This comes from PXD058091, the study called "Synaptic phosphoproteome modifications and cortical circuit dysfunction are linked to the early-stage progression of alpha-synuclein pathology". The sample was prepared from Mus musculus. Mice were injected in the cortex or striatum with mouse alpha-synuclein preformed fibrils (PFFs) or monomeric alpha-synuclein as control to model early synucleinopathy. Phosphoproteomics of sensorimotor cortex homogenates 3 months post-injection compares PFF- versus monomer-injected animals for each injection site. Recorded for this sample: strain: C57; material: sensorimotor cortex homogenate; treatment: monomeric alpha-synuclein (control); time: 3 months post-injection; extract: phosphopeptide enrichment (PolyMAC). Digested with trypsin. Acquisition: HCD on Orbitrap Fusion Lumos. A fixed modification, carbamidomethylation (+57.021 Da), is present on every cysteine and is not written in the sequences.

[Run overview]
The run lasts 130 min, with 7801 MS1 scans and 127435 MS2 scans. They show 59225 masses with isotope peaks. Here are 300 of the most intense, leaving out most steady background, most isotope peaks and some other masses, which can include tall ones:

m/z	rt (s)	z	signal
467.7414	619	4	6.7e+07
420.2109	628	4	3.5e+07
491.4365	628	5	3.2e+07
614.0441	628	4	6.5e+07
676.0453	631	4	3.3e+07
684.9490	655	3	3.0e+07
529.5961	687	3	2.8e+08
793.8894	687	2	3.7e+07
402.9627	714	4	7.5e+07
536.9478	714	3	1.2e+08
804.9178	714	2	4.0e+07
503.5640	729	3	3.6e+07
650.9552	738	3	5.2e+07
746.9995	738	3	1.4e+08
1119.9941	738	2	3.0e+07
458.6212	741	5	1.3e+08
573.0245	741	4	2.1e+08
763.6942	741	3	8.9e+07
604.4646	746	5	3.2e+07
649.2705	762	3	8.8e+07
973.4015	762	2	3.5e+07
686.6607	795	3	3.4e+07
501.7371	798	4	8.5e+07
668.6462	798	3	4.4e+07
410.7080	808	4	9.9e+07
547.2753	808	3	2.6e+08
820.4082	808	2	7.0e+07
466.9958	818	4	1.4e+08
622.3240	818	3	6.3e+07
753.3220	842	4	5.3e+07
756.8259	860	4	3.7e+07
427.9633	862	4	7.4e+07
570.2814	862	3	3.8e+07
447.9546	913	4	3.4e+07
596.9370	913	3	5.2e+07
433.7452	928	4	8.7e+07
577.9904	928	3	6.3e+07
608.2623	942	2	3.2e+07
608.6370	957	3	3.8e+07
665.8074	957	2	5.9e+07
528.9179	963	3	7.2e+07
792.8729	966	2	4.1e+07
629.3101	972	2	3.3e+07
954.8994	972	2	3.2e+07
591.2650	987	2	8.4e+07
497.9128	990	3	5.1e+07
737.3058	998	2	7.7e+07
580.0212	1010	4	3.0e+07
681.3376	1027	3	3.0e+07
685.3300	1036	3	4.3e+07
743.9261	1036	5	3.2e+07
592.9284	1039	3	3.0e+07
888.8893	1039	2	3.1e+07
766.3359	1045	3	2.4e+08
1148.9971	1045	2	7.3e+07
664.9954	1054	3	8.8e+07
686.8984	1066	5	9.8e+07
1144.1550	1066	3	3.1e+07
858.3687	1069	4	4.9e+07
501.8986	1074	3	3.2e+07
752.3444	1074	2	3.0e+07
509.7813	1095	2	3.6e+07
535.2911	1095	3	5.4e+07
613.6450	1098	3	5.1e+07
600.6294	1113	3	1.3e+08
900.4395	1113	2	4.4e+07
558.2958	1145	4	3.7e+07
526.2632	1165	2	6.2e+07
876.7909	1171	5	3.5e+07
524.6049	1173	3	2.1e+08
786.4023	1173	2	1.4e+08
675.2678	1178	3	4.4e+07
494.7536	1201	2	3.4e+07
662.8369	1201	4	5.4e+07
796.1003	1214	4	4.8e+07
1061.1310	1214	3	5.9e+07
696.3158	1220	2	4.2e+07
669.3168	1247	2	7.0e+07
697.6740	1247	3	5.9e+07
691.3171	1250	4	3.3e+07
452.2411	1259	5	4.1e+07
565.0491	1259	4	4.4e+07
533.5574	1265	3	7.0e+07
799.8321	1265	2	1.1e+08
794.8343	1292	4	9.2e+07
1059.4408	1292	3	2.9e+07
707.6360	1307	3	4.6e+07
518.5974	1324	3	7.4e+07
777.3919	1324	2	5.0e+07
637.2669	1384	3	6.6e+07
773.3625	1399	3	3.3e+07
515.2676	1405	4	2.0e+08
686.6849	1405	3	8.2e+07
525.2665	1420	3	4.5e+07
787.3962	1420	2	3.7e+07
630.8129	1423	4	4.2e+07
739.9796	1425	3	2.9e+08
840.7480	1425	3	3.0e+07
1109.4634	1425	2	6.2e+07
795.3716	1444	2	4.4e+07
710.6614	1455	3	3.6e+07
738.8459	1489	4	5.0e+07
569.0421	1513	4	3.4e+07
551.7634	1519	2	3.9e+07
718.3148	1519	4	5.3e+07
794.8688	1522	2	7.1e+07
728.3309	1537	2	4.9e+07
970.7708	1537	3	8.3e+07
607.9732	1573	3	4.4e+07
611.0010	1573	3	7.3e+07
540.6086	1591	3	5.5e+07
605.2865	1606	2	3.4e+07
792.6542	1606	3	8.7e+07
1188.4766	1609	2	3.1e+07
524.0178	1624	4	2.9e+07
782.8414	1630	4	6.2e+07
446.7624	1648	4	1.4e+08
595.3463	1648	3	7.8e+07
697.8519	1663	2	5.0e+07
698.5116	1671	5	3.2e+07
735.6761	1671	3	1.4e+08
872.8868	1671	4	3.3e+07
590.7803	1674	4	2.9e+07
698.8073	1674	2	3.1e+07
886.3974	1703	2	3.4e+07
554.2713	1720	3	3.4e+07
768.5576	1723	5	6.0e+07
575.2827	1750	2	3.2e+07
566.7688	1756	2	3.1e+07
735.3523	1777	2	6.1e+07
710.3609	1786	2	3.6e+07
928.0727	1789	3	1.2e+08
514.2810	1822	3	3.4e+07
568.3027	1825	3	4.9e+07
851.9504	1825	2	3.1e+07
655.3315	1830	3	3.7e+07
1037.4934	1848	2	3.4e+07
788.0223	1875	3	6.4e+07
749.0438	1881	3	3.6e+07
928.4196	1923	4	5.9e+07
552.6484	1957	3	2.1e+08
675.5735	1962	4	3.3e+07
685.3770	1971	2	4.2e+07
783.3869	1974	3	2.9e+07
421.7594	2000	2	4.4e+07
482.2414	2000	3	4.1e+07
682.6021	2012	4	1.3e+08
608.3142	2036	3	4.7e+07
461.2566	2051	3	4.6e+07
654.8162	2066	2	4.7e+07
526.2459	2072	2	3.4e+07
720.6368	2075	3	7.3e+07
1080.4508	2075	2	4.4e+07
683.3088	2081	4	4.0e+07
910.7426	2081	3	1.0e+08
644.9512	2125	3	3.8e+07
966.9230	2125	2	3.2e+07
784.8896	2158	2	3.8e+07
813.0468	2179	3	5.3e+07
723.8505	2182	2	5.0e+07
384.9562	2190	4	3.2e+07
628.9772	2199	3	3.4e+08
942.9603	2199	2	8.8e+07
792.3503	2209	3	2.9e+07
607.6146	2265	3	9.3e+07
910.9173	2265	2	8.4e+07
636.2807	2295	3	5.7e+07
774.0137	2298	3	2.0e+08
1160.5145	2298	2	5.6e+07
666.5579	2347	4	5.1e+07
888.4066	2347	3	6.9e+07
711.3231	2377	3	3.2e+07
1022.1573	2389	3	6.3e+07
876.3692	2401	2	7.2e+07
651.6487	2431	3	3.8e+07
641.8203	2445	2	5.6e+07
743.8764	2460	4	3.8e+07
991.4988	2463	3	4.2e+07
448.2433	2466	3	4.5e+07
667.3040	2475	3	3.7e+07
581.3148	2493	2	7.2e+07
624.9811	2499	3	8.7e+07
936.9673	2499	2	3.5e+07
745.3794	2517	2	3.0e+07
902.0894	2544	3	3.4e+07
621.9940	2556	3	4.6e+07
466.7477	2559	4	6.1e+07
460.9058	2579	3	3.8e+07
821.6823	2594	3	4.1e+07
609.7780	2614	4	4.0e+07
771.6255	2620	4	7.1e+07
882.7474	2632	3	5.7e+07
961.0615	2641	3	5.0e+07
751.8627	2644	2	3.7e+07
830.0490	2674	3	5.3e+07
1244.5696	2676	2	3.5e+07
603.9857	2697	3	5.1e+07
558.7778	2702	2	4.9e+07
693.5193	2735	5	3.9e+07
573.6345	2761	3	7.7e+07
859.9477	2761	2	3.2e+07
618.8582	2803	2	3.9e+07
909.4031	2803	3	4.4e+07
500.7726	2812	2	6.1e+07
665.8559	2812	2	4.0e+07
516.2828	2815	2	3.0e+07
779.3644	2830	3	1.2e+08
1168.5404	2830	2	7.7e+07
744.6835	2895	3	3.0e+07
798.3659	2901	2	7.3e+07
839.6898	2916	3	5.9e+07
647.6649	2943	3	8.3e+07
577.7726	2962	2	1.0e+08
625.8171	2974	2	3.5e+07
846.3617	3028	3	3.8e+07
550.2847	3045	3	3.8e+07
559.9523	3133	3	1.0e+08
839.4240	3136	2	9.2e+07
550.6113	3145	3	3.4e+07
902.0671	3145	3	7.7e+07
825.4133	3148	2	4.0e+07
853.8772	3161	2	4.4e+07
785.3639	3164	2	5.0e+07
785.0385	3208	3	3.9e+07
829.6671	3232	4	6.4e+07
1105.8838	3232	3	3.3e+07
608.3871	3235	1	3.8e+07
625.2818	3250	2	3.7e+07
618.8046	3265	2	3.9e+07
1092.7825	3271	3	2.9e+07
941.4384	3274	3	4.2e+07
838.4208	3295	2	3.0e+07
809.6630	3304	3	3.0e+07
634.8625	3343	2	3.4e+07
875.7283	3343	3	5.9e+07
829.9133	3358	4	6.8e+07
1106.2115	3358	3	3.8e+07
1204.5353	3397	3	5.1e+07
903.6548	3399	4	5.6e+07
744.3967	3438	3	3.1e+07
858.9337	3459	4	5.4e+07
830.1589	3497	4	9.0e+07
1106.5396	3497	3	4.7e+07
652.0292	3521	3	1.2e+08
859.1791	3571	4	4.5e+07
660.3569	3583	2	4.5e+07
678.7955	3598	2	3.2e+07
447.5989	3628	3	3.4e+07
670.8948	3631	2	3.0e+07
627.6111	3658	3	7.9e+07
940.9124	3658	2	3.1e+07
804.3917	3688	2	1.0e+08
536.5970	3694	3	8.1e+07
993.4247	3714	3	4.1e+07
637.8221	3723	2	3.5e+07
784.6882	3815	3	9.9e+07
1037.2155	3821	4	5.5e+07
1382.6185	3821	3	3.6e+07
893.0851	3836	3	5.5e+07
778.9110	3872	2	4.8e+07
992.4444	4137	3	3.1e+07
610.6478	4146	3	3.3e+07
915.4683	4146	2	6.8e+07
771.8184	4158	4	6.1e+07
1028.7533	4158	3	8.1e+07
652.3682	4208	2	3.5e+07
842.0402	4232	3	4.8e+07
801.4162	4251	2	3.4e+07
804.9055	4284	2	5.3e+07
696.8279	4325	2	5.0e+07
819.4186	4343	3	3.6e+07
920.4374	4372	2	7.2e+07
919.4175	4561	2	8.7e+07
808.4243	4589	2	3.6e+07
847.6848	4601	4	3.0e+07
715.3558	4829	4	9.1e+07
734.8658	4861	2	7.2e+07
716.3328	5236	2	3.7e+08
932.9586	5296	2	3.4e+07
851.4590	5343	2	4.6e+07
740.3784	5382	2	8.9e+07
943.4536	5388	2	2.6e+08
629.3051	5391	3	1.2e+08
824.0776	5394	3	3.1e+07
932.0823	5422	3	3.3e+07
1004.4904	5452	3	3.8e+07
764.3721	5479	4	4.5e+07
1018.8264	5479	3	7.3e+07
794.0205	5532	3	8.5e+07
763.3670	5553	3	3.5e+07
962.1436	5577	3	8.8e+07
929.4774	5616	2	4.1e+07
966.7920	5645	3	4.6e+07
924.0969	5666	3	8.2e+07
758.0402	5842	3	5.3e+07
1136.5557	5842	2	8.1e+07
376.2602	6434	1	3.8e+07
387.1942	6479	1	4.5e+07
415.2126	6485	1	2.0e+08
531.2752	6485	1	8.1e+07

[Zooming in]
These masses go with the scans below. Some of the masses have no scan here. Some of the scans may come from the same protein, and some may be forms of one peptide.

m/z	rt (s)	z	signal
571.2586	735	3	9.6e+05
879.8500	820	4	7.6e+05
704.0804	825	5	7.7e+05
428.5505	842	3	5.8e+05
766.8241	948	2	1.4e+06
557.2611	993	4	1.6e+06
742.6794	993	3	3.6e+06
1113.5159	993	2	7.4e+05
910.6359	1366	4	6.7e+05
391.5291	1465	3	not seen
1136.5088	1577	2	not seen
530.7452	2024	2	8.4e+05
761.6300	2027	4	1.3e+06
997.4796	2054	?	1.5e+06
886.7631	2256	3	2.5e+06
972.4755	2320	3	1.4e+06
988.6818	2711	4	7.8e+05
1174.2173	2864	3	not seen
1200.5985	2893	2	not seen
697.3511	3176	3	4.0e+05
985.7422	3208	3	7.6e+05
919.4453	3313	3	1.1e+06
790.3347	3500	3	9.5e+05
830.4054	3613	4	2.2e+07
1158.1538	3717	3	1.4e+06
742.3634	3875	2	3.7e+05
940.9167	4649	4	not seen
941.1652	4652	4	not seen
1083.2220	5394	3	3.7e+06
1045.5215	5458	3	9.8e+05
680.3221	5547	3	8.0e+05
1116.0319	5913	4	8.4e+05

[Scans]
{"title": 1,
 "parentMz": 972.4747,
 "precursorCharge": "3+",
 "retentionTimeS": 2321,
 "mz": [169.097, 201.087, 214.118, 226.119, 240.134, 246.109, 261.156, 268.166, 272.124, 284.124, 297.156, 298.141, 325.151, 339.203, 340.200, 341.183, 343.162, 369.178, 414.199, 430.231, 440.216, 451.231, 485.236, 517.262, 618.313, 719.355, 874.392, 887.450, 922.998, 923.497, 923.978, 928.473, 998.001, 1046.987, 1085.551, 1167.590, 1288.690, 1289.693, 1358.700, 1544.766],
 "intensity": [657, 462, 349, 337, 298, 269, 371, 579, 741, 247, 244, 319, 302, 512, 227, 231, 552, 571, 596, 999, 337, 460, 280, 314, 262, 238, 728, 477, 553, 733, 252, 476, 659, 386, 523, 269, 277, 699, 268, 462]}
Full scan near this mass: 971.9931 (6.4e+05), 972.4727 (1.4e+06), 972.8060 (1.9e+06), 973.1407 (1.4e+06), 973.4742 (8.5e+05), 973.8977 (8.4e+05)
Matched peaks: 430.231 y4; 517.262 y5; 618.313 y6; 719.355 y7; 887.450 y9; 1085.551 y11; 1046.987 y21²⁺; 201.087 b2; 272.124 b3; 343.162 b4; 414.199 b5; 485.236 b6; 1544.766 y16-H3PO4; 998.001 y21-H3PO4²⁺; 325.151 b4-H2O; 169.097 int(AP); 214.118 int(AAA); 226.119 int(QP); 240.134 int(AAP); 268.166 int(PAV); 284.124 int(PGE); 297.156 int(PAQ); 339.203 int(APAV); 451.231 int(PGPAQ)
What it could be:
* AEAAAAPAVAPGPAQPGHVS(ph)PTPATTSPGEK	good
From: Numb-like protein (Numbl, O08919)

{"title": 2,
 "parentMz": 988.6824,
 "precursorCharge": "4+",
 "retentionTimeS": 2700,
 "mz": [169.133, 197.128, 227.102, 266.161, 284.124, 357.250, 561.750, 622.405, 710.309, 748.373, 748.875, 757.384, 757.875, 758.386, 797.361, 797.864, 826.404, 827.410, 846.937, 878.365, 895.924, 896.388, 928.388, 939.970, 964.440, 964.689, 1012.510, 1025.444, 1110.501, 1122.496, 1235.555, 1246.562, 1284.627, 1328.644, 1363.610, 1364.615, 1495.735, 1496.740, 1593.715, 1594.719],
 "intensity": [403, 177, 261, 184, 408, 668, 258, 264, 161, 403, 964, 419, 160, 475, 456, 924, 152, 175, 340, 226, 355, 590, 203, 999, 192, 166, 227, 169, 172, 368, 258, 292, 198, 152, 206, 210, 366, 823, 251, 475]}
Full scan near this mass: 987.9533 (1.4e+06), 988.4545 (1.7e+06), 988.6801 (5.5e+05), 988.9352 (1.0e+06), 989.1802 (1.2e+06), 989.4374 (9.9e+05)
Matched peaks: 928.388 y9; 1025.444 y10; 1122.496 y11; 561.750 y11²⁺; 197.128 b2; 878.365 b16²⁺; 169.133 a2
What it could be:
* VPGGGEHPAQPNGWQY(ph)SSPSRPGSTAFPPHDGDSGGQR	speculative
* VPGGGEHPAQPNGWQYSS(ph)PSRPGSTAFPPHDGDSGGQR	speculative
* EKEDAHADPEIQPMKEDDGT(ph)FGEYSDAEDHKPLK	speculative
From: Pleckstrin homology domain-containing family A member 6 (Plekha6, Q7TQG1), if the peptide is right

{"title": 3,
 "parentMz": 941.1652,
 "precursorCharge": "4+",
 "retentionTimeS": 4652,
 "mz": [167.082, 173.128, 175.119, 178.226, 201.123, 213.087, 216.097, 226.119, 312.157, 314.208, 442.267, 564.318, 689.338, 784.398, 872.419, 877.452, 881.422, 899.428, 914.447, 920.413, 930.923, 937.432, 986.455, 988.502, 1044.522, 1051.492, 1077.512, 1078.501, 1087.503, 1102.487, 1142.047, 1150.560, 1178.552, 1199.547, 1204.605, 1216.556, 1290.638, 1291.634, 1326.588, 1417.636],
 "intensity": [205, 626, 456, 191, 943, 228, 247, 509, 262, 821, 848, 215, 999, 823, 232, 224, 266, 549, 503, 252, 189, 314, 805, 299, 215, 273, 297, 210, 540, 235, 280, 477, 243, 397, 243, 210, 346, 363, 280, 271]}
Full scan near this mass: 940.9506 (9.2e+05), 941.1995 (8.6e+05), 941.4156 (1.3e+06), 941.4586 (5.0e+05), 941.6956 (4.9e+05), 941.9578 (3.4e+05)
Matched peaks: 175.119 y1; 564.318 y4; 784.398 y6; 899.428 y7; 986.455 y8; 1087.503 y9; 1216.556 y10; 689.338 b6; 914.447 b8; 1077.512 b9; 1178.552 b10; 881.422 y7-H2O; 1150.560 a10
What it could be:
* RPYTGNPQYTYNNWSPPVQS(ph)NETSN(deam)GYFLER via the M+1 peak	good
From: Ubiquitin carboxyl-terminal hydrolase 9X (Usp9x, P70398)

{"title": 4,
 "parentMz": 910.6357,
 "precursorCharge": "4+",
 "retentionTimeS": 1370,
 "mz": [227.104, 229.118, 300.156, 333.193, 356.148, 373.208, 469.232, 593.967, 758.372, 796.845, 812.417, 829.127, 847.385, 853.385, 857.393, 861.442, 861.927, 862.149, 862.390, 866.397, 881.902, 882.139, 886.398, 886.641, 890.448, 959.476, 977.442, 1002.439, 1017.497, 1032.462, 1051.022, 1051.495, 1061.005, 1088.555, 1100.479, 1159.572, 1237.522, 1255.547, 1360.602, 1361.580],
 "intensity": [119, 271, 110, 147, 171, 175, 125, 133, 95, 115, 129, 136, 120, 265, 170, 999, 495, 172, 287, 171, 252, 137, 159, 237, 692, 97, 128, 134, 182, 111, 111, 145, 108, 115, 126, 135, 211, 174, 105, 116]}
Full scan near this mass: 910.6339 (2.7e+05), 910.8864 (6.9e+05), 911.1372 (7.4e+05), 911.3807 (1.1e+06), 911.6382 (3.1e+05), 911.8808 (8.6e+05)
Matched peaks: no assignments
What it could be: no reliable match

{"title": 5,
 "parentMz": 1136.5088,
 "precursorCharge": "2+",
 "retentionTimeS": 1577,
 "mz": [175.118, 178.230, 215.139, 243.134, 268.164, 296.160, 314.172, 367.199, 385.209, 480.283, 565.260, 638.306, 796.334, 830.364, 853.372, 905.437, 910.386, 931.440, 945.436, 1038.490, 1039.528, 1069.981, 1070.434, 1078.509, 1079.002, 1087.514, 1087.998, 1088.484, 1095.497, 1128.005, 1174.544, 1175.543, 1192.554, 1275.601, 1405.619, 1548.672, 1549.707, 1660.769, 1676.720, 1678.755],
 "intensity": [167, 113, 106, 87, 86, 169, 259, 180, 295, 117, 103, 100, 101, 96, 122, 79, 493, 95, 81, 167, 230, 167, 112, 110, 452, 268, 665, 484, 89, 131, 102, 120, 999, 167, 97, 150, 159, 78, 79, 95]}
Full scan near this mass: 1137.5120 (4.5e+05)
Matched peaks: 175.118 y1; 565.260 y5; 796.334 y8; 853.372 y9; 910.386 y10; 1038.490 y11; 1095.497 y12; 1192.554 y13; 243.134 b2; 314.172 b3; 385.209 b4; 1174.544 y13-H2O; 1175.543 y13-NH3; 1275.601 y14-H3PO4; 638.306 y14-H3PO4²⁺; 1548.672 y17-H3PO4; 1676.720 y18-H3PO4; 296.160 b3-H2O; 367.199 b4-H2O; 480.283 b5-H2O; 215.139 a2; 1087.514 precursor-H3PO4²⁺; 1128.005 precursor-NH3²⁺
What it could be:
* ELAALQGSET(ph)PGKGGGSSSSSER	firm
From: Muscarinic acetylcholine receptor M1 (Chrm1, P12657)

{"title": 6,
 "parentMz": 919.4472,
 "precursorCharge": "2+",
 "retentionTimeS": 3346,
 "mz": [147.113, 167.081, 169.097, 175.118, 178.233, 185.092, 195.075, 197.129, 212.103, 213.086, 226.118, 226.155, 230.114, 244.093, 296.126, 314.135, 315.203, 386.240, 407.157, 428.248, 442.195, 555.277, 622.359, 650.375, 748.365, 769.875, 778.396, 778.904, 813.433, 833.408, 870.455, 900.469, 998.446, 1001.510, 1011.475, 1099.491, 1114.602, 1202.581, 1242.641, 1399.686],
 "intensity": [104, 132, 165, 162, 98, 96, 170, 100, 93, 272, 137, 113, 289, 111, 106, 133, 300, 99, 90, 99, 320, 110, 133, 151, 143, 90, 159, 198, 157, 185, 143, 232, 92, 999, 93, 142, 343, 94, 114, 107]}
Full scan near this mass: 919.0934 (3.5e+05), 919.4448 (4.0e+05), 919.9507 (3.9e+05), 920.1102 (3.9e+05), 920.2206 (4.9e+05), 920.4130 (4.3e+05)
Matched peaks: 175.118 y1; 748.365 y6; 998.446 y8; 1099.491 y9; 650.375 y6-H3PO4; 813.433 y7-H3PO4; 900.469 y8-H3PO4; 1001.510 y9-H3PO4; 1114.602 y10-H3PO4; 1242.641 y11-H3PO4; 778.396 y14-H3PO4²⁺; 870.455 precursor-H3PO4²⁺; 185.092 int(PD-CO); 212.103 int(TQ-H2O); 213.086 int(PD); 230.114 int(TQ); 296.126 int(PDT-H2O); 314.135 int(PDT); 442.195 int(PDTQ); 555.277 int(PDTQI); 778.904 y14-H3PO4²⁺ isotope
What it could be:
* ALPDTQITSYAAT(ph)LHR	firm
From: Hyccin 2 (Hycc2, Q8C729)

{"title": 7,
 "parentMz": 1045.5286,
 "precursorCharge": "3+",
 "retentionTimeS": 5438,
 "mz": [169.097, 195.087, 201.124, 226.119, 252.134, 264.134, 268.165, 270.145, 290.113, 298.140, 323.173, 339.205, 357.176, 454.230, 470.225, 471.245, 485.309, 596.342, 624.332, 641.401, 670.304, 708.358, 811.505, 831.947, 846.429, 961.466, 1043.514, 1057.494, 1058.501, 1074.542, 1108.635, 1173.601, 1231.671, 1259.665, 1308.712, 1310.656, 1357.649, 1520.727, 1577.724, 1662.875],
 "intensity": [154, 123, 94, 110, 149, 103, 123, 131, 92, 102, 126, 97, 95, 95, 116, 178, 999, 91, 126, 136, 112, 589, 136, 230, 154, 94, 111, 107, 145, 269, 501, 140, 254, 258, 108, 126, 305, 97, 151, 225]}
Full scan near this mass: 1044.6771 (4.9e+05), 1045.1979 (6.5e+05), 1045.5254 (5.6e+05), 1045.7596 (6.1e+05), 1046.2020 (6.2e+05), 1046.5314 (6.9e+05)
Matched peaks: 485.309 y5; 641.401 y7; 811.505 y9; 1108.635 y12; 1308.712 y14; 471.245 b3; 1357.649 b11; 201.124 y2-NH3; 1662.875 y18-H2O; 831.947 y18-H2O²⁺; 708.358 b6-H3PO4; 1259.665 b11-H3PO4; 169.097 int(PA); 252.134 int(PAT-H2O); 268.165 int(PGL); 270.145 int(PAT); 298.140 int(AEP); 339.205 int(PGLA); 357.176 int(EGLG); 470.225 int(PATAE)
What it could be:
* WQRPAS(ph)PPPFLPATAEAEPAEGLGVPGLAK	good
From: Taperin (Tprn, A2AI08)

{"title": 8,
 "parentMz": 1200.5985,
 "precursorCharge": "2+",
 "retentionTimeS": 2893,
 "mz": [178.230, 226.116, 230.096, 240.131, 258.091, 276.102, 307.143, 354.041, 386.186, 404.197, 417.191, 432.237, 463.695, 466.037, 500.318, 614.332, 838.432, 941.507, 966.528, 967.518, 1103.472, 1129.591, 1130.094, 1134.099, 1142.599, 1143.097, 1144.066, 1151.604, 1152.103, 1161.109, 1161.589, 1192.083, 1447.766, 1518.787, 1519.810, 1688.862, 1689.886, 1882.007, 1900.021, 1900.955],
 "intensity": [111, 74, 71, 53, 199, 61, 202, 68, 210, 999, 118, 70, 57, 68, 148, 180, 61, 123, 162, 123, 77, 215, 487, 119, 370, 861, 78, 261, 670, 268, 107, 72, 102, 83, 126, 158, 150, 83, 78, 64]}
Matched peaks: 307.143 y2; 404.197 y3; 614.332 y5; 417.191 b3; 838.432 b8; 966.528 b9; 1447.766 b14; 1518.787 b15; 386.186 y3-H2O; 1688.862 b17-H3PO4; 1151.604 precursor-H3PO4²⁺; 1192.083 precursor-NH3²⁺; 1152.103 precursor-H3PO4²⁺ isotope
What it could be:
* MERPGPGIKPGEVVATS(ph)PLPCK	fair
* MERPGPGIKPGEVVAT(ph)SPLPCK	speculative
Localization is not certain.
From: Inositol-3-phosphate synthase 1 (Isyna1, Q9JHU9)

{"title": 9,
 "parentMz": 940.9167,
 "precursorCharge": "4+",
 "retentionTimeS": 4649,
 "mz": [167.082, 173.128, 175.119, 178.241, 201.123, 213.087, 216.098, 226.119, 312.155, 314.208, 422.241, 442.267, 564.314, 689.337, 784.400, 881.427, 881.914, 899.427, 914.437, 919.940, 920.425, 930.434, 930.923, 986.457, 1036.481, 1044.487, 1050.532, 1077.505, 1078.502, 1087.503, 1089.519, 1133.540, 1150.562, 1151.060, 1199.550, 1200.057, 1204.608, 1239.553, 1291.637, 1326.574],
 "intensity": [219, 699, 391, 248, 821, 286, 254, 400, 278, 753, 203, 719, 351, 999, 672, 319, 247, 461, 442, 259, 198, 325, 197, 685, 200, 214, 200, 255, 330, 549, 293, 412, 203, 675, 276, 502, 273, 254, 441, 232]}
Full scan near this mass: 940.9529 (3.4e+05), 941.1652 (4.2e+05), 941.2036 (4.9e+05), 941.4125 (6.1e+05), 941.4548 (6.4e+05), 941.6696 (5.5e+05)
Matched peaks: 175.119 y1; 564.314 y4; 784.400 y6; 899.427 y7; 986.457 y8; 1087.503 y9; 919.940 y16²⁺; 689.337 b6; 1077.505 b9; 422.241 int(PPVQ); 1078.502 b9 isotope
What it could be:
* RPYTGNPQYTY(ph)NNWSPPVQSNETSN(deam)GYFLER	good
From: Ubiquitin carboxyl-terminal hydrolase 9X (Usp9x, P70398)

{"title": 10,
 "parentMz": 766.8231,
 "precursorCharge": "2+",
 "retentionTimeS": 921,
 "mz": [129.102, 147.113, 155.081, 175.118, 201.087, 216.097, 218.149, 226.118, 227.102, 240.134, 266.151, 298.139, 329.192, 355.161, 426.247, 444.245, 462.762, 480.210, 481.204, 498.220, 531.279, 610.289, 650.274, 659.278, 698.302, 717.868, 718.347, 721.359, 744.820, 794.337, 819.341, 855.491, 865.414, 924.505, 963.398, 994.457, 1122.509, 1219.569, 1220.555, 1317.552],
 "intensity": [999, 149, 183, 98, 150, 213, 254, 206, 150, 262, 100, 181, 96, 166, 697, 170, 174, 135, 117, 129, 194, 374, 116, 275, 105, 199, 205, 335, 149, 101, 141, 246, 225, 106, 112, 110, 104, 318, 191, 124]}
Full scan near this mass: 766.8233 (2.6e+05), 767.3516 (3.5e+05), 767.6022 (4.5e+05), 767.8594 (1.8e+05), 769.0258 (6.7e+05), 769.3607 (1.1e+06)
Matched peaks: 175.118 y1; 329.192 y3; 426.247 y4; 819.341 y7; 963.398 y9; 1317.552 y13; 659.278 y13²⁺; 216.097 b2; 721.359 y7-H3PO4; 865.414 y9-H3PO4; 994.457 y10-H3PO4; 1122.509 y12-H3PO4; 1219.569 y13-H3PO4; 610.289 y13-H3PO4²⁺; 650.274 y13-H2O²⁺; 794.337 b9-NH3; 155.081 int(PG); 201.087 int(AE); 226.118 int(QP); 227.102 int(PE); 355.161 int(PGAE)
What it could be:
* SQPGAEGSPES(ph)PPGR	firm
From: Muscarinic acetylcholine receptor M1 (Chrm1, P12657)

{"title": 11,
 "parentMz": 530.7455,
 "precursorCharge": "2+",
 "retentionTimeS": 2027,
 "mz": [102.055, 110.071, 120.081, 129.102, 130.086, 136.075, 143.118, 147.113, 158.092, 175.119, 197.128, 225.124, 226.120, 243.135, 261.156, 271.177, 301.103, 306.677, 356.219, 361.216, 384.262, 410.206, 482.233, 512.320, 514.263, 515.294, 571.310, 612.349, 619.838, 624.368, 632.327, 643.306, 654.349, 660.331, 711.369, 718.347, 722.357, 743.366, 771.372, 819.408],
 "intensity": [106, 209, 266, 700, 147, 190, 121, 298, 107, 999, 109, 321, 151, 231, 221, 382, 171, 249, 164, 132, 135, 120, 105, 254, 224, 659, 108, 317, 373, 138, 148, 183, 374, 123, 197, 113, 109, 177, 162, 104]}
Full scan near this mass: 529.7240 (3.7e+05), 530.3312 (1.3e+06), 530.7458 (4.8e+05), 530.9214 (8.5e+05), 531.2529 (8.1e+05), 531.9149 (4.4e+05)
Matched peaks: no assignments
What it could be: no confident match

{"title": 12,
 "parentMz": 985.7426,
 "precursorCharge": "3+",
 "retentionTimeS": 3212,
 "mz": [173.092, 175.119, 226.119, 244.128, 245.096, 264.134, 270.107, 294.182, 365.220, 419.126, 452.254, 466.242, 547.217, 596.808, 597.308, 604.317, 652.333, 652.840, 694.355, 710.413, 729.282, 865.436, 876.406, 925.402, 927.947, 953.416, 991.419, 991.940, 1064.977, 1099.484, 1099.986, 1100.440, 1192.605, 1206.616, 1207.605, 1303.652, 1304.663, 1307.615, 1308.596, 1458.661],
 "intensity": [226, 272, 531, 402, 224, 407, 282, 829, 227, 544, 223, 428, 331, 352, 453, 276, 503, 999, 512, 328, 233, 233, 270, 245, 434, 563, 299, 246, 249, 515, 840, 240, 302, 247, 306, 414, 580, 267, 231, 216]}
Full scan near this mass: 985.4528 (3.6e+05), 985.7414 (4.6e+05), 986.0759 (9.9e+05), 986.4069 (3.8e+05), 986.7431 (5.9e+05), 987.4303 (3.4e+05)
Matched peaks: 294.182 y2; 365.220 y3; 452.254 y4; 865.436 y9; 1192.605 y12; 596.808 y12²⁺; 1307.615 y13; 876.406 y17²⁺; 1064.977 y20²⁺; 245.096 b2; 925.402 y18-NH3²⁺; 1099.484 y21-H3PO4²⁺; 729.282 b7-H3PO4; 419.126 int(MGDD); 597.308 y12²⁺ isotope; 1099.986 y21-H3PO4²⁺ isotope
What it could be:
* (ac)-AMGDDKS(ph)FDDEESVDGNRPSSAASAFK	good
From: Isoform 3 of CLIP-associating protein 2 (Clasp2, Q8BRT1-6)

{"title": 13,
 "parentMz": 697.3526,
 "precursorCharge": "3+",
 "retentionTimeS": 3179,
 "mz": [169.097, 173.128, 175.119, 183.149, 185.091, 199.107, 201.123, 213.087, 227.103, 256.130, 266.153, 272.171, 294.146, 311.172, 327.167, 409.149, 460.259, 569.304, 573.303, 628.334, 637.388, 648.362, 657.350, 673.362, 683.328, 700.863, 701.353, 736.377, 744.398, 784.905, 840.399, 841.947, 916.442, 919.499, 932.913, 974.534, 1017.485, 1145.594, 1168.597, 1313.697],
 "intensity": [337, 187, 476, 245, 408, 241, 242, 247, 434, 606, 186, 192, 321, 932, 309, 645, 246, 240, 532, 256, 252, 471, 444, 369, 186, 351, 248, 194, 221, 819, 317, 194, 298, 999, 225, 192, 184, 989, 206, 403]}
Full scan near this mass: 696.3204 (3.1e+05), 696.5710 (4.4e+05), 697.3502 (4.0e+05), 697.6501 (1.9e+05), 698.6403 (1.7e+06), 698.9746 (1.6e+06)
Matched peaks: 919.499 y8; 460.259 y8²⁺; 1145.594 y10; 573.303 y10²⁺; 1313.697 y12; 657.350 y12²⁺; 700.863 y13²⁺; 736.377 y14²⁺; 784.905 y15²⁺; 409.149 b3; 311.172 b3-H3PO4; 841.947 b17-H3PO4²⁺; 169.097 int(PA); 185.091 int(SP); 199.107 int(PE-CO); 227.103 int(PE); 256.130 int(PAS); 266.153 int(PAP); 327.167 int(ASPA)
What it could be:
* S(ph)LQLPASPAPEPSTRPAYK	good
From: Pleckstrin homology domain-containing family A member 6 (Plekha6, Q7TQG1)

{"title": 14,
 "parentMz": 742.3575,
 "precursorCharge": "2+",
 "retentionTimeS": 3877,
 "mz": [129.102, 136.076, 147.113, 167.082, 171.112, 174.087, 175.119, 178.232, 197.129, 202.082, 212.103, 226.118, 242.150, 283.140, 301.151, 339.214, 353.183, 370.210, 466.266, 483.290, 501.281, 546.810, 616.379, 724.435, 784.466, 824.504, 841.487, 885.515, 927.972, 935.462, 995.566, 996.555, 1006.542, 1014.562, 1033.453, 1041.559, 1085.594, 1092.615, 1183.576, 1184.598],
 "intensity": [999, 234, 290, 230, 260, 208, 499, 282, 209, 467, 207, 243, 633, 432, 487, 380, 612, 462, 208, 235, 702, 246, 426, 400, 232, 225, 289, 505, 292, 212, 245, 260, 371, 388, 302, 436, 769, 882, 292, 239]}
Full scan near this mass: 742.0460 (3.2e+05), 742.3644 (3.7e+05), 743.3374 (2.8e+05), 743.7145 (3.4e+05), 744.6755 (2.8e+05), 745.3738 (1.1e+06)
Matched peaks: 175.119 y1; 616.379 y5; 1183.576 y10; 202.082 b2; 301.151 b3; 784.466 y7-H3PO4; 885.515 y8-H3PO4; 1014.562 y9-H3PO4; 1085.594 y10-H3PO4; 283.140 b3-H2O; 174.087 a2
What it could be:
* NSVAETS(ph)VTNLLR	fair
* NSVAET(ph)SVTNLLR	speculative
Localization is not certain.
From: Sodium/hydrogen exchanger 5 (Slc9a5, B2RXE2)

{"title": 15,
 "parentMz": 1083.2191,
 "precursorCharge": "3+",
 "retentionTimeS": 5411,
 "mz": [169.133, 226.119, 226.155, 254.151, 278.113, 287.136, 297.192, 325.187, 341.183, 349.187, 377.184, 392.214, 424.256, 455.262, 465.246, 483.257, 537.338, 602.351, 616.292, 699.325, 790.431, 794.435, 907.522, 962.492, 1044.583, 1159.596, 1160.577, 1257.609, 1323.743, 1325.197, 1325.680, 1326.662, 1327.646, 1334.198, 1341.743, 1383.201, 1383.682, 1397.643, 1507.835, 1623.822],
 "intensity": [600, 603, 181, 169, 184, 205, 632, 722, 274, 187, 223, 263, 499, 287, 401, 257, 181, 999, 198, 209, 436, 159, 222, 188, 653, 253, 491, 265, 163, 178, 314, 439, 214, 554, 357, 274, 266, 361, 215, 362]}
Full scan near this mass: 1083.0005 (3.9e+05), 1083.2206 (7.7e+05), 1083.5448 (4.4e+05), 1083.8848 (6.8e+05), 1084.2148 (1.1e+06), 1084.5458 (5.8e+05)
Matched peaks: 392.214 y4; 602.351 y6; 790.431 y8; 1160.577 y12; 1383.201 y28²⁺; 287.136 b4; 483.257 b6; 1326.662 y14-H2O; 1327.646 y14-NH3; 1623.822 y17-H3PO4; 1334.198 y28-H3PO4²⁺; 465.246 b6-H2O; 455.262 a6; 226.119 int(AGP); 254.151 int(GPV); 325.187 int(AGPV); 424.256 int(PGAVV); 537.338 int(PGAVVI)
What it could be:
* ASAGPVPGAVVIAEGLHPS(ph)LPSPTGN(deam)STPLGTSK	tentative
From: TBC1 domain family member 10B (Tbc1d10b, Q8BHL3), if the peptide is right

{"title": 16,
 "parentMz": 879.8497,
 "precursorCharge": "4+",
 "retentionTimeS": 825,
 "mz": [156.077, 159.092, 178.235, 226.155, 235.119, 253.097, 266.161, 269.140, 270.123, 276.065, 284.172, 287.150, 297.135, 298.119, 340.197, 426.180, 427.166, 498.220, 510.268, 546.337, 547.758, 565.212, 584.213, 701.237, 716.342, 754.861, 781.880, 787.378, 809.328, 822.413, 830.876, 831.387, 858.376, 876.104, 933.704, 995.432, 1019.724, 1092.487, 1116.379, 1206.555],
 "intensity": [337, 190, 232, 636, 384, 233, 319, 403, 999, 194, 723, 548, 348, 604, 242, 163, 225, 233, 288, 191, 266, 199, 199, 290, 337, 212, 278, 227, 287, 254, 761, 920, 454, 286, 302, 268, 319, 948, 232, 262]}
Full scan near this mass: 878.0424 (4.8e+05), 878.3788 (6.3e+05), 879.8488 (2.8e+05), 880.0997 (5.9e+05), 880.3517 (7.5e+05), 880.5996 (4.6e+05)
Matched peaks: 284.172 y2; 510.268 y4; 858.376 y7; 995.432 y8; 498.220 y8²⁺; 1092.487 y9; 716.342 y12²⁺; 266.161 y2-H2O; 297.135 b2-H2O; 298.119 b2-NH3; 426.180 b3-H2O; 427.166 b3-NH3; 701.237 b5-H2O; 1116.379 b9-H2O; 287.150 a2; 226.155 int(PK); 235.119 int(PH); 276.065 int(CD); 340.197 int(PKN); 159.092 imm W
What it could be:
* QWECDGENDCHDHSDEAPKNPHCTSPEHK	good
From: Prolow-density lipoprotein receptor-related protein 1 (Lrp1, Q91ZX7)

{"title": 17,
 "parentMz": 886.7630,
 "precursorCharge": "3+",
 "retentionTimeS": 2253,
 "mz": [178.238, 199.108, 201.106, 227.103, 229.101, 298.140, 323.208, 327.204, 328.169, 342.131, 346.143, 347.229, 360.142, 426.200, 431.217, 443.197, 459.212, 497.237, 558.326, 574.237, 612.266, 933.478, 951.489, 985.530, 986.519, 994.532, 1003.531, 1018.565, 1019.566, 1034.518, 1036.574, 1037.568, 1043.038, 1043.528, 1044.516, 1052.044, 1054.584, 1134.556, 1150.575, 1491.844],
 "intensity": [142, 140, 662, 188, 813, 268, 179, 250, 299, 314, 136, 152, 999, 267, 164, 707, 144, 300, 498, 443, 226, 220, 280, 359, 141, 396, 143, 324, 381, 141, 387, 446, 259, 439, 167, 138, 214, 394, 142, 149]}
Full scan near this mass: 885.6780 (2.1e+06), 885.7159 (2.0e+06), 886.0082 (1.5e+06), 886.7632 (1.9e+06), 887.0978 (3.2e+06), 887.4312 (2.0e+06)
Matched peaks: 347.229 y3; 558.326 y5; 1134.556 y10; 229.101 b2; 360.142 b3; 459.212 b4; 574.237 b5; 1036.574 y10-H3PO4; 1034.518 y19-NH3²⁺; 342.131 b3-H2O; 201.106 a2; 431.217 a4; 199.108 int(PT); 227.103 int(PE); 298.140 int(PEA); 323.208 int(PPK); 327.204 int(PTK); 328.169 int(PMV); 346.143 int(MVD); 426.200 int(PEAQ); 443.197 int(PMVD); 497.237 int(PEAQA)
What it could be:
* MPMVDPEAQAPTKQPPKSS(ph)PNTVK	fair
* MPMVDPEAQAPTKQPPKS(ph)SPNTVK	speculative
Localization is not certain.
From: Muscarinic acetylcholine receptor M1 (Chrm1, P12657)

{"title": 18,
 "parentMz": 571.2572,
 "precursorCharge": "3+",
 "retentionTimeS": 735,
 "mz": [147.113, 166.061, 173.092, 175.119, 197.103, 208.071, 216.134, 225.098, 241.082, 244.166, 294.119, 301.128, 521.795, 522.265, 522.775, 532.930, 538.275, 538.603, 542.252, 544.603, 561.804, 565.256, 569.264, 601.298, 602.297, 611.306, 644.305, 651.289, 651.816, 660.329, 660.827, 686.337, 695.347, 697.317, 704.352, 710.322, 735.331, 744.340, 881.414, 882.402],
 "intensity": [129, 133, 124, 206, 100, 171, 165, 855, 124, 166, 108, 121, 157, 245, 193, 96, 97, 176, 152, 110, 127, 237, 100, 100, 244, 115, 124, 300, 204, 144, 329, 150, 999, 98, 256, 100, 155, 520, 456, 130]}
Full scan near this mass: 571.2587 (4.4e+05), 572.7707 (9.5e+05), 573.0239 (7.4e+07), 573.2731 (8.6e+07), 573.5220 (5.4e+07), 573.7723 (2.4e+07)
Matched peaks: 175.119 y1; 569.264 y5; 697.317 y6; 881.414 y8; 651.289 y11²⁺; 744.340 y13²⁺; 225.098 b2; 602.297 y11-H3PO4²⁺; 695.347 y13-H3PO4²⁺; 735.331 y13-H2O²⁺; 294.119 b3-H2O; 197.103 a2; 538.603 precursor-H3PO4³⁺; 565.256 precursor-H2O³⁺
What it could be:
* SHSVPRS(ph)PSQGSYSR	fair
* SHS(ph)VPRSPSQGSYSR	speculative
Localization is not certain.
From: Pleckstrin homology domain-containing family A member 6 (Plekha6, Q7TQG1)

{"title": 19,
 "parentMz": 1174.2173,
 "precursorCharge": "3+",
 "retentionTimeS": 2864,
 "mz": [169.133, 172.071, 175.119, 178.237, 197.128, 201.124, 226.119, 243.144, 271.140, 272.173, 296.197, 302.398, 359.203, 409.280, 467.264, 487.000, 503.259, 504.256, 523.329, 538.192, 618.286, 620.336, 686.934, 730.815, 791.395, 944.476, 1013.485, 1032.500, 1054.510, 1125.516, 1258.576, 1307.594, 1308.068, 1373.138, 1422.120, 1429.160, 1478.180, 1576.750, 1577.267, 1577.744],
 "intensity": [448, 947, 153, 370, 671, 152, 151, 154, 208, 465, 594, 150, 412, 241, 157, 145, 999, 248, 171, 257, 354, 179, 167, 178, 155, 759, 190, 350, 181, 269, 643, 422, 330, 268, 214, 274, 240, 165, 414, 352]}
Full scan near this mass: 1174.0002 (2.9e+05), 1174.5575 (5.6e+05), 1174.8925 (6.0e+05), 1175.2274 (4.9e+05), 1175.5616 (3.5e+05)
Matched peaks: 175.119 y1; 359.203 y3; 503.259 y5; 618.286 y6; 944.476 y9; 1307.594 y24²⁺; 1478.180 y27²⁺; 172.071 b2; 271.140 b3; 467.264 b5; 1013.485 y10-H2O; 791.395 y16-H2O²⁺; 243.144 a3; 296.197 int(VPV); 409.280 int(PVVL)
What it could be:
* GNVPVVLNNPY(ph)SENEQSPASGKQSPTKN(deam)GSPSR	fair
From: Nitric oxide synthase 1 (Nos1, Q9Z0J4), if the peptide is right

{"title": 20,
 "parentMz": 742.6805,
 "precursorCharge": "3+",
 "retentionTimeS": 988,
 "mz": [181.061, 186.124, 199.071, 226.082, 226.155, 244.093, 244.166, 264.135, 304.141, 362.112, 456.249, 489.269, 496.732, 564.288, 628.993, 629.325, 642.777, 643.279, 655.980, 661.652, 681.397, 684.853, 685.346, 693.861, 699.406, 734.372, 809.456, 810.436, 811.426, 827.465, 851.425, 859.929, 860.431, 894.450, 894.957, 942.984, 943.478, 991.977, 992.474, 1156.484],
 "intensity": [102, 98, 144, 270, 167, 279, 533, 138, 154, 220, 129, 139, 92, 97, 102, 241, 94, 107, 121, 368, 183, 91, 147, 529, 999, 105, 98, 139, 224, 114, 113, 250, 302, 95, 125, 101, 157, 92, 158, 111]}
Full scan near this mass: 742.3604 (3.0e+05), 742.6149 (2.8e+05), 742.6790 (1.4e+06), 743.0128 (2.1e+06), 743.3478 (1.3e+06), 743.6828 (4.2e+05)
Matched peaks: 244.166 y2; 489.269 y5; 699.406 y7; 827.465 y8; 811.426 y16²⁺; 991.977 y19²⁺; 661.652 y19³⁺; 244.093 b2; 226.155 y2-H2O; 681.397 y7-H2O; 809.456 y8-H2O; 810.436 y8-NH3; 894.450 y18-H3PO4²⁺; 942.984 y19-H3PO4²⁺; 226.082 b2-H2O; 186.124 int(GK); 362.112 int(PPS(ph)); 456.249 int(PLSGT); 894.957 y18-H3PO4²⁺ isotope; 943.478 y19-H3PO4²⁺ isotope; 992.474 y19²⁺ isotope
What it could be:
* ENPPS(ph)PHSNSSGKQPLSGTPK	good
From: Swi5-dependent recombination DNA repair protein 1 homolog (Sfr1, Q8BP27)

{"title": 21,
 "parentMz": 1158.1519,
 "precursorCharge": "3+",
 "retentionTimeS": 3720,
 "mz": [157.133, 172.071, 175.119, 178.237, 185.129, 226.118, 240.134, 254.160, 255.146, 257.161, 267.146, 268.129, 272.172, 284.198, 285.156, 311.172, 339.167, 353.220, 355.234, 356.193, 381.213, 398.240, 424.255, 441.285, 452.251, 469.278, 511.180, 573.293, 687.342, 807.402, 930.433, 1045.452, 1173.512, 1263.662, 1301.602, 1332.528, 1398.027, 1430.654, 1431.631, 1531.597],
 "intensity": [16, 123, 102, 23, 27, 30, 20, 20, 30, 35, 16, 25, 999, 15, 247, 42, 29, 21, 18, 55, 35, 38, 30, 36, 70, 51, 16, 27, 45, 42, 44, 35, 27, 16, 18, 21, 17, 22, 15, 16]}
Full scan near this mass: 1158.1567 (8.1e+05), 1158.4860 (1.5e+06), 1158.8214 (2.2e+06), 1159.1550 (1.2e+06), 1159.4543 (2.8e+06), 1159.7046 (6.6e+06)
Matched peaks: 175.119 y1; 272.172 y2; 687.342 y6; 930.433 y8; 1045.452 y9; 1173.512 y10; 1301.602 y11; 1430.654 y12; 172.071 b2; 285.156 b3; 398.240 b4; 469.278 b5; 254.160 y2-H2O; 255.146 y2-NH3; 1332.528 y25-H3PO4²⁺; 267.146 b3-H2O; 268.129 b3-NH3; 381.213 b4-NH3; 452.251 b5-NH3; 257.161 a3; 441.285 a5; 157.133 int(LA-CO); 185.129 int(LA); 284.198 int(GIL); 355.234 int(GILA)
What it could be:
* NGILAIEGTGSDVDDDMS(ph)GDEKQDNESNVDPR	speculative
* NGILAIEGTGS(ph)DVDDDMSGDEKQDNESNVDPR	speculative
* NGILAIEGT(ph)GSDVDDDMSGDEKQDNESNVDPR	speculative
Localization is not certain.
From: Ubiquitin carboxyl-terminal hydrolase 9X (Usp9x, P70398)

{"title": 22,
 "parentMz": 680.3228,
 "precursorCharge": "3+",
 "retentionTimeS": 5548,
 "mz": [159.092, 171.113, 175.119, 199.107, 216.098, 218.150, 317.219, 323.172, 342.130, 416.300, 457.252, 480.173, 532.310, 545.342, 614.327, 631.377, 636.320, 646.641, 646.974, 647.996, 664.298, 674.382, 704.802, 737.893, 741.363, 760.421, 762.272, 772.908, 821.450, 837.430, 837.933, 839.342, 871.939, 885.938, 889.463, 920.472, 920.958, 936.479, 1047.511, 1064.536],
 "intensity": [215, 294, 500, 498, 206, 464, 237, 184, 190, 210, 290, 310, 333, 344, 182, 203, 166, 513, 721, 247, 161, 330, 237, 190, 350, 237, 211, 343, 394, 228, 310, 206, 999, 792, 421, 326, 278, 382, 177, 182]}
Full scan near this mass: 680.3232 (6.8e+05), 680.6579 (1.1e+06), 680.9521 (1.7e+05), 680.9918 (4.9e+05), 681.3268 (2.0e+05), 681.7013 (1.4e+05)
Matched peaks: 218.150 y2; 317.219 y3; 532.310 y5; 631.377 y6; 760.421 y7; 889.463 y8; 772.908 y13²⁺; 837.430 y14²⁺; 646.641 y16³⁺; 199.107 b2; 871.939 y15-H3PO4²⁺; 920.472 y16-H3PO4²⁺; 171.113 a2; 159.092 imm W; 646.974 y16³⁺ isotope; 837.933 y14²⁺ isotope
What it could be:
* TPS(ph)EAERWLEEVSQVAK	firm
From: Numb-like protein (Numbl, O08919)

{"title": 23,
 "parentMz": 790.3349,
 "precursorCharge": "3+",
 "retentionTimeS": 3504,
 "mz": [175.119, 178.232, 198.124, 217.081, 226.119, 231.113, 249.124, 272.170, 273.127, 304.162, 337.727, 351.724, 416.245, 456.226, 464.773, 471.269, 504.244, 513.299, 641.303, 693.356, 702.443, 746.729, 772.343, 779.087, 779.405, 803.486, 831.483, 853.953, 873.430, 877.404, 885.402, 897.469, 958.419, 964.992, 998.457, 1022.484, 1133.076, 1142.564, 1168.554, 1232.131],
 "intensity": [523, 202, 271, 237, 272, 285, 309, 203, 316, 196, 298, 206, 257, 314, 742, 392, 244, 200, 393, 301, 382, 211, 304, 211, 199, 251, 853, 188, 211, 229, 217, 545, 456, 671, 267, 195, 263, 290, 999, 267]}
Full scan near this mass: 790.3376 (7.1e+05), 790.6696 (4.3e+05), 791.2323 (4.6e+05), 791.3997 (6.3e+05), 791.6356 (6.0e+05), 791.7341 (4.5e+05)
Matched peaks: 175.119 y1; 304.162 y2; 504.244 y4; 641.303 y5; 772.343 y6; 958.419 y7; 1168.554 y9; 885.402 y14²⁺; 249.124 a2
What it could be:
* EFGS(ph)VDDENKPIWMHAEER	good
From: Kinesin light chain 1 (Klc1, O88447)

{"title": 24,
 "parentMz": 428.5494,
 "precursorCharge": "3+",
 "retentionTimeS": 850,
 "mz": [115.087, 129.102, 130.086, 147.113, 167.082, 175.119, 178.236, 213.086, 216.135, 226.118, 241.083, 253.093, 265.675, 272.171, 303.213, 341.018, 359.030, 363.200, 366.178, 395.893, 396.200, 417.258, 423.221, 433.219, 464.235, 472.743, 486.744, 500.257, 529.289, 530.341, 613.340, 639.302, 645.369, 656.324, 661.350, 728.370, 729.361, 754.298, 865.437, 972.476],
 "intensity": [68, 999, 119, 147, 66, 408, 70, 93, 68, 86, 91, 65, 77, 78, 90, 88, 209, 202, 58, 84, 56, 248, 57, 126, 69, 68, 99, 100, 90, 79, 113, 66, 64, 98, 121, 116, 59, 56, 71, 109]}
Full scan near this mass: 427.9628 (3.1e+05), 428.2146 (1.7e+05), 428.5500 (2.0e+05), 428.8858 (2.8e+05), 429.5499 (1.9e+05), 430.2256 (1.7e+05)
Matched peaks: 175.119 y1; 303.213 y2; 417.258 y3; 530.341 y4; 265.675 y4²⁺; 645.369 y5; 754.298 b6; 472.743 y8-H3PO4²⁺; 529.289 y9-H3PO4²⁺; 656.324 b6-H3PO4; 395.893 precursor-H3PO4³⁺
What it could be:
* KIS(ph)TEDINKR	fair
* KIST(ph)EDINKR	speculative
Localization is not certain.
From: Cyclin-dependent kinase 16 (Cdk16, Q04735)
Probable second peptide in the scan: SKEEQELHDIHSTR, 4+, precursor 427.96. Ions: 216.135 b2; 363.200 y3; 500.257 y4; 613.340 y5; 728.370 y6

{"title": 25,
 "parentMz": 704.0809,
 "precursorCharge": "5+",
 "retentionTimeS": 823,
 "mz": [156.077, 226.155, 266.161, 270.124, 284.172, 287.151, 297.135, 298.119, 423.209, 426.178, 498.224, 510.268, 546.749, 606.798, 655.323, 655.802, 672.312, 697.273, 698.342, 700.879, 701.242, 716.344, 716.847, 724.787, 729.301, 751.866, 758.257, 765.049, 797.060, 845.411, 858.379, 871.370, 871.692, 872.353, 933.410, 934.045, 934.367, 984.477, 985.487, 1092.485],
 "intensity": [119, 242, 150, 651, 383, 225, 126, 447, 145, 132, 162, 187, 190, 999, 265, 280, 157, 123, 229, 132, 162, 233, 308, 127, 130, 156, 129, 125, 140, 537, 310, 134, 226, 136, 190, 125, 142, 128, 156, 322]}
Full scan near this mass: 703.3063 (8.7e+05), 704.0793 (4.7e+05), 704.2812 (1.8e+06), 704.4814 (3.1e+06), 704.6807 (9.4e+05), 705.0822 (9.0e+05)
The same neutral mass as scan 16, at another charge and at about the same time. Recurring here: that scan's y2, y4, y7, y8²⁺, y9 and y12²⁺.
Matched peaks: 284.172 y2; 510.268 y4; 698.342 y6; 858.379 y7; 498.224 y8²⁺; 1092.485 y9; 546.749 y9²⁺; 716.344 y12²⁺; 751.866 y13²⁺; 871.370 y22³⁺; 266.161 y2-H2O; 297.135 b2-H2O; 298.119 b2-NH3; 426.178 b3-H2O; 701.242 b5-H2O; 758.257 b6-H2O; 287.151 a2; 716.847 y12²⁺ isotope
What it could be:
* QWECDGENDCHDHSDEAPKNPHCTSPEHK	good
From: Prolow-density lipoprotein receptor-related protein 1 (Lrp1, Q91ZX7)

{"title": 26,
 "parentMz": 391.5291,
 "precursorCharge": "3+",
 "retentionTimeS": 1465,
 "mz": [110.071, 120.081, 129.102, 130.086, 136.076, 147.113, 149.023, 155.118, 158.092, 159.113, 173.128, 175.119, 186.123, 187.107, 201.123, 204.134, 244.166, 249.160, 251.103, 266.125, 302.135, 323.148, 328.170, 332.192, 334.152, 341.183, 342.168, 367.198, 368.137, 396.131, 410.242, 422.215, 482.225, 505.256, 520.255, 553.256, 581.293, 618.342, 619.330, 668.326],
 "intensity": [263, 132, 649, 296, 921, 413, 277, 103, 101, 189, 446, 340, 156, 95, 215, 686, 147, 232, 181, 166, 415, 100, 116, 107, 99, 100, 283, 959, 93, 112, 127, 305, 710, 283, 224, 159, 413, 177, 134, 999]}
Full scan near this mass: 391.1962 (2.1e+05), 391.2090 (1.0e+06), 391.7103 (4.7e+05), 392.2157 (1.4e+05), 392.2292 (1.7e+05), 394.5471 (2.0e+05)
Matched peaks: 175.119 y1; 505.256 y4; 618.342 y5; 129.102 b2²⁺; 668.326 b5; 158.092 y1-NH3
What it could be:
* KKS(ph)MIQAMR	speculative
From: G/T mismatch-specific thymine DNA glycosylase (Tdg, H3BL22), if the peptide is right

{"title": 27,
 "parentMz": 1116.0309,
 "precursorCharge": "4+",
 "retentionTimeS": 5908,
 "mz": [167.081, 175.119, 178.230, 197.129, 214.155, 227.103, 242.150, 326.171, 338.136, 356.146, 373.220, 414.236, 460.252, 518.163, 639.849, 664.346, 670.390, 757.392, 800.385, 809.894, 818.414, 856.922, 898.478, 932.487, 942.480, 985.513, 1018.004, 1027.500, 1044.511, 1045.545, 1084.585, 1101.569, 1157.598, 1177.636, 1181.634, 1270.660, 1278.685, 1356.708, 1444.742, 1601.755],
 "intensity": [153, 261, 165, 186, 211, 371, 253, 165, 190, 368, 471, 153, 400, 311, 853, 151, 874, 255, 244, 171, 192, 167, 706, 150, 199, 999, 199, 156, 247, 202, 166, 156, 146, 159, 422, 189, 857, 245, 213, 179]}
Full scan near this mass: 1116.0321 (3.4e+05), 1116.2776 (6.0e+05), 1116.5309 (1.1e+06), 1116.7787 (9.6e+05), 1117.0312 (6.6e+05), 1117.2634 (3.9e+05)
Matched peaks: 175.119 y1; 373.220 y3; 460.252 y4; 670.390 y6; 898.478 y8; 985.513 y9; 1084.585 y10; 1181.634 y11; 1278.685 y12; 639.849 y12²⁺; 242.150 b2; 414.236 b4; 326.171 b3-NH3; 800.385 b14-H2O²⁺; 856.922 b15-H2O²⁺; 942.480 b17-NH3²⁺; 214.155 a2; 197.129 int(PV); 227.103 int(PE); 338.136 int(PEE-H2O); 356.146 int(PEE)
What it could be:
* QLTACPELPHNVQEILGLAQPEEPSS(ph)PS(ph)PPVSPMPLSPTR	tentative
* QLT(ph)ACPELPHNVQEILGLAQPEEPSSPS(ph)PPVSPMPLSPTR	speculative
* QLTACPELPHNVQEILGLAQPEEPS(ph)SPS(ph)PPVSPMPLSPTR	speculative
* QLT(ph)ACPELPHNVQEILGLAQPEEPSS(ph)PSPPVSPMPLSPTR	speculative
Localization is not certain.
From: TBC1 domain family member 17 (Tbc1d17, Q8BYH7), if the peptide is right

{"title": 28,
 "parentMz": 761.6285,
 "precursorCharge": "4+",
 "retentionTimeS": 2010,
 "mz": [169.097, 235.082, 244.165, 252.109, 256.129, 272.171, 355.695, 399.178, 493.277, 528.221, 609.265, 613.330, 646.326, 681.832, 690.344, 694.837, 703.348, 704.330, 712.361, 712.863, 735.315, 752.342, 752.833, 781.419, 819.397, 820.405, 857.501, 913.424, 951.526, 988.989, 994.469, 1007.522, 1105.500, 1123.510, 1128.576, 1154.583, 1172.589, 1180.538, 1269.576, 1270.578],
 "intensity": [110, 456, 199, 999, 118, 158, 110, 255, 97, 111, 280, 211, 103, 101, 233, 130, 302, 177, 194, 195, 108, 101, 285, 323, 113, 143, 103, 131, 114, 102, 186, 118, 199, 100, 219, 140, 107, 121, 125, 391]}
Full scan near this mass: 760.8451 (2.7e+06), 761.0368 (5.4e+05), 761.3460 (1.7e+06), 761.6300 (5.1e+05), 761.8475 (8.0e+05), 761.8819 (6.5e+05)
Matched peaks: 613.330 b7; 355.695 b8²⁺; 781.419 b9; 951.526 b11; 1154.583 y12-H3PO4; 1123.510 y23-NH3²⁺
What it could be:
* KAEAAAAPAVAPGPAQPGHVSPTPATTS(ph)PGEK	speculative
* KAEAAAAPAVAPGPAQPGHVS(ph)PTPATTSPGEK	speculative
* KAEAAAAPAVAPGPAQPGHVSPT(ph)PATTSPGEK	speculative
Localization is not certain.
From: Numb-like protein (Numbl, O08919), if the peptide is right

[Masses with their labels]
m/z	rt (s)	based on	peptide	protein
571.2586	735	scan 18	SHSVPRS(ph)PSQGSYSR (site uncertain)	Plekha6
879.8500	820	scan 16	QWECDGENDCHDHSDEAPKNPHCTSPEHK	Lrp1
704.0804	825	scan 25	QWECDGENDCHDHSDEAPKNPHCTSPEHK	Lrp1
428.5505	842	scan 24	KIS(ph)TEDINKR (site uncertain)	Cdk16
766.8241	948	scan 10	SQPGAEGSPES(ph)PPGR	Chrm1
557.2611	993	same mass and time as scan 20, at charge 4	ENPPS(ph)PHSNSSGKQPLSGTPK	Sfr1
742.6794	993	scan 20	ENPPS(ph)PHSNSSGKQPLSGTPK	Sfr1
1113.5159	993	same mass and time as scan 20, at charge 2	ENPPS(ph)PHSNSSGKQPLSGTPK	Sfr1
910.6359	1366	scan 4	unassigned	-
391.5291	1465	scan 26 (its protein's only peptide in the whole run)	KKS(ph)MIQAMR (only a guess)	Tdg, if the peptide is right (rests on one peptide)
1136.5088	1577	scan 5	ELAALQGSET(ph)PGKGGGSSSSSER	Chrm1
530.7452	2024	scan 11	unassigned	-
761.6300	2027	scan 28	KAEAAAAPAVAPGPAQPGHVSPTPATTS(ph)PGEK (only a guess)	Numbl, if the peptide is right
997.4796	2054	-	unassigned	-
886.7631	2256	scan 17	MPMVDPEAQAPTKQPPKSS(ph)PNTVK (site uncertain)	Chrm1
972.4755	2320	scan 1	AEAAAAPAVAPGPAQPGHVS(ph)PTPATTSPGEK	Numbl
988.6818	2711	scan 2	VPGGGEHPAQPNGWQY(ph)SSPSRPGSTAFPPHDGDSGGQR (only a guess)	Plekha6, if the peptide is right
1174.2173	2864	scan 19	GNVPVVLNNPY(ph)SENEQSPASGKQSPTKN(deam)GSPSR (uncertain)	Nos1, if the peptide is right
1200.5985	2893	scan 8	MERPGPGIKPGEVVATS(ph)PLPCK (site uncertain)	Isyna1
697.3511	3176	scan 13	S(ph)LQLPASPAPEPSTRPAYK	Plekha6
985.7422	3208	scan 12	(ac)-AMGDDKS(ph)FDDEESVDGNRPSSAASAFK	Clasp2
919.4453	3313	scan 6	ALPDTQITSYAAT(ph)LHR	Hycc2
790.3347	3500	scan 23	EFGS(ph)VDDENKPIWMHAEER	Klc1
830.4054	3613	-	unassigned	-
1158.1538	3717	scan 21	NGILAIEGTGSDVDDDMS(ph)GDEKQDNESNVDPR (site uncertain)	Usp9x
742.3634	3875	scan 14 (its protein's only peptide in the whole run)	NSVAETS(ph)VTNLLR (site uncertain)	Slc9a5 (rests on one peptide)
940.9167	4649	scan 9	RPYTGNPQYTY(ph)NNWSPPVQSNETSN(deam)GYFLER	Usp9x
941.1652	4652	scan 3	RPYTGNPQYTYNNWSPPVQS(ph)NETSN(deam)GYFLER via the M+1 peak	Usp9x
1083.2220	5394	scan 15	ASAGPVPGAVVIAEGLHPS(ph)LPSPTGN(deam)STPLGTSK (uncertain)	Tbc1d10b, if the peptide is right
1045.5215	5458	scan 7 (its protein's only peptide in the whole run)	WQRPAS(ph)PPPFLPATAEAEPAEGLGVPGLAK	Tprn (rests on one peptide)
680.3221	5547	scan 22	TPS(ph)EAERWLEEVSQVAK	Numbl
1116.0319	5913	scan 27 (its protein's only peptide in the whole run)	QLTACPELPHNVQEILGLAQPEEPSS(ph)PS(ph)PPVSPMPLSPTR (only a guess)	Tbc1d17, if the peptide is right (rests on one peptide)

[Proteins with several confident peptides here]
- Scans 1 and 22: 2 peptides of Numb-like protein (Numbl, O08919). These scans cover residues 244-274 and 409-425 of its 604 residues. Scan 28 may belong here too.
- Scans 3, 9 and 21: 2 peptides of Ubiquitin carboxyl-terminal hydrolase 9X (Usp9x, P70398). These scans cover residues 1583-1614 and 2429-2459 of its 2559 residues.
- Scans 5, 10 and 17: 3 peptides of Muscarinic acetylcholine receptor M1 (Chrm1, P12657). These scans cover residues 221-258 and 304-327 of its 460 residues.
- Scans 13 and 18: 2 peptides of Pleckstrin homology domain-containing family A member 6 (Plekha6, Q7TQG1). These scans cover residues 453-467 and 967-985 of its 1173 residues. Scan 2 may belong here too.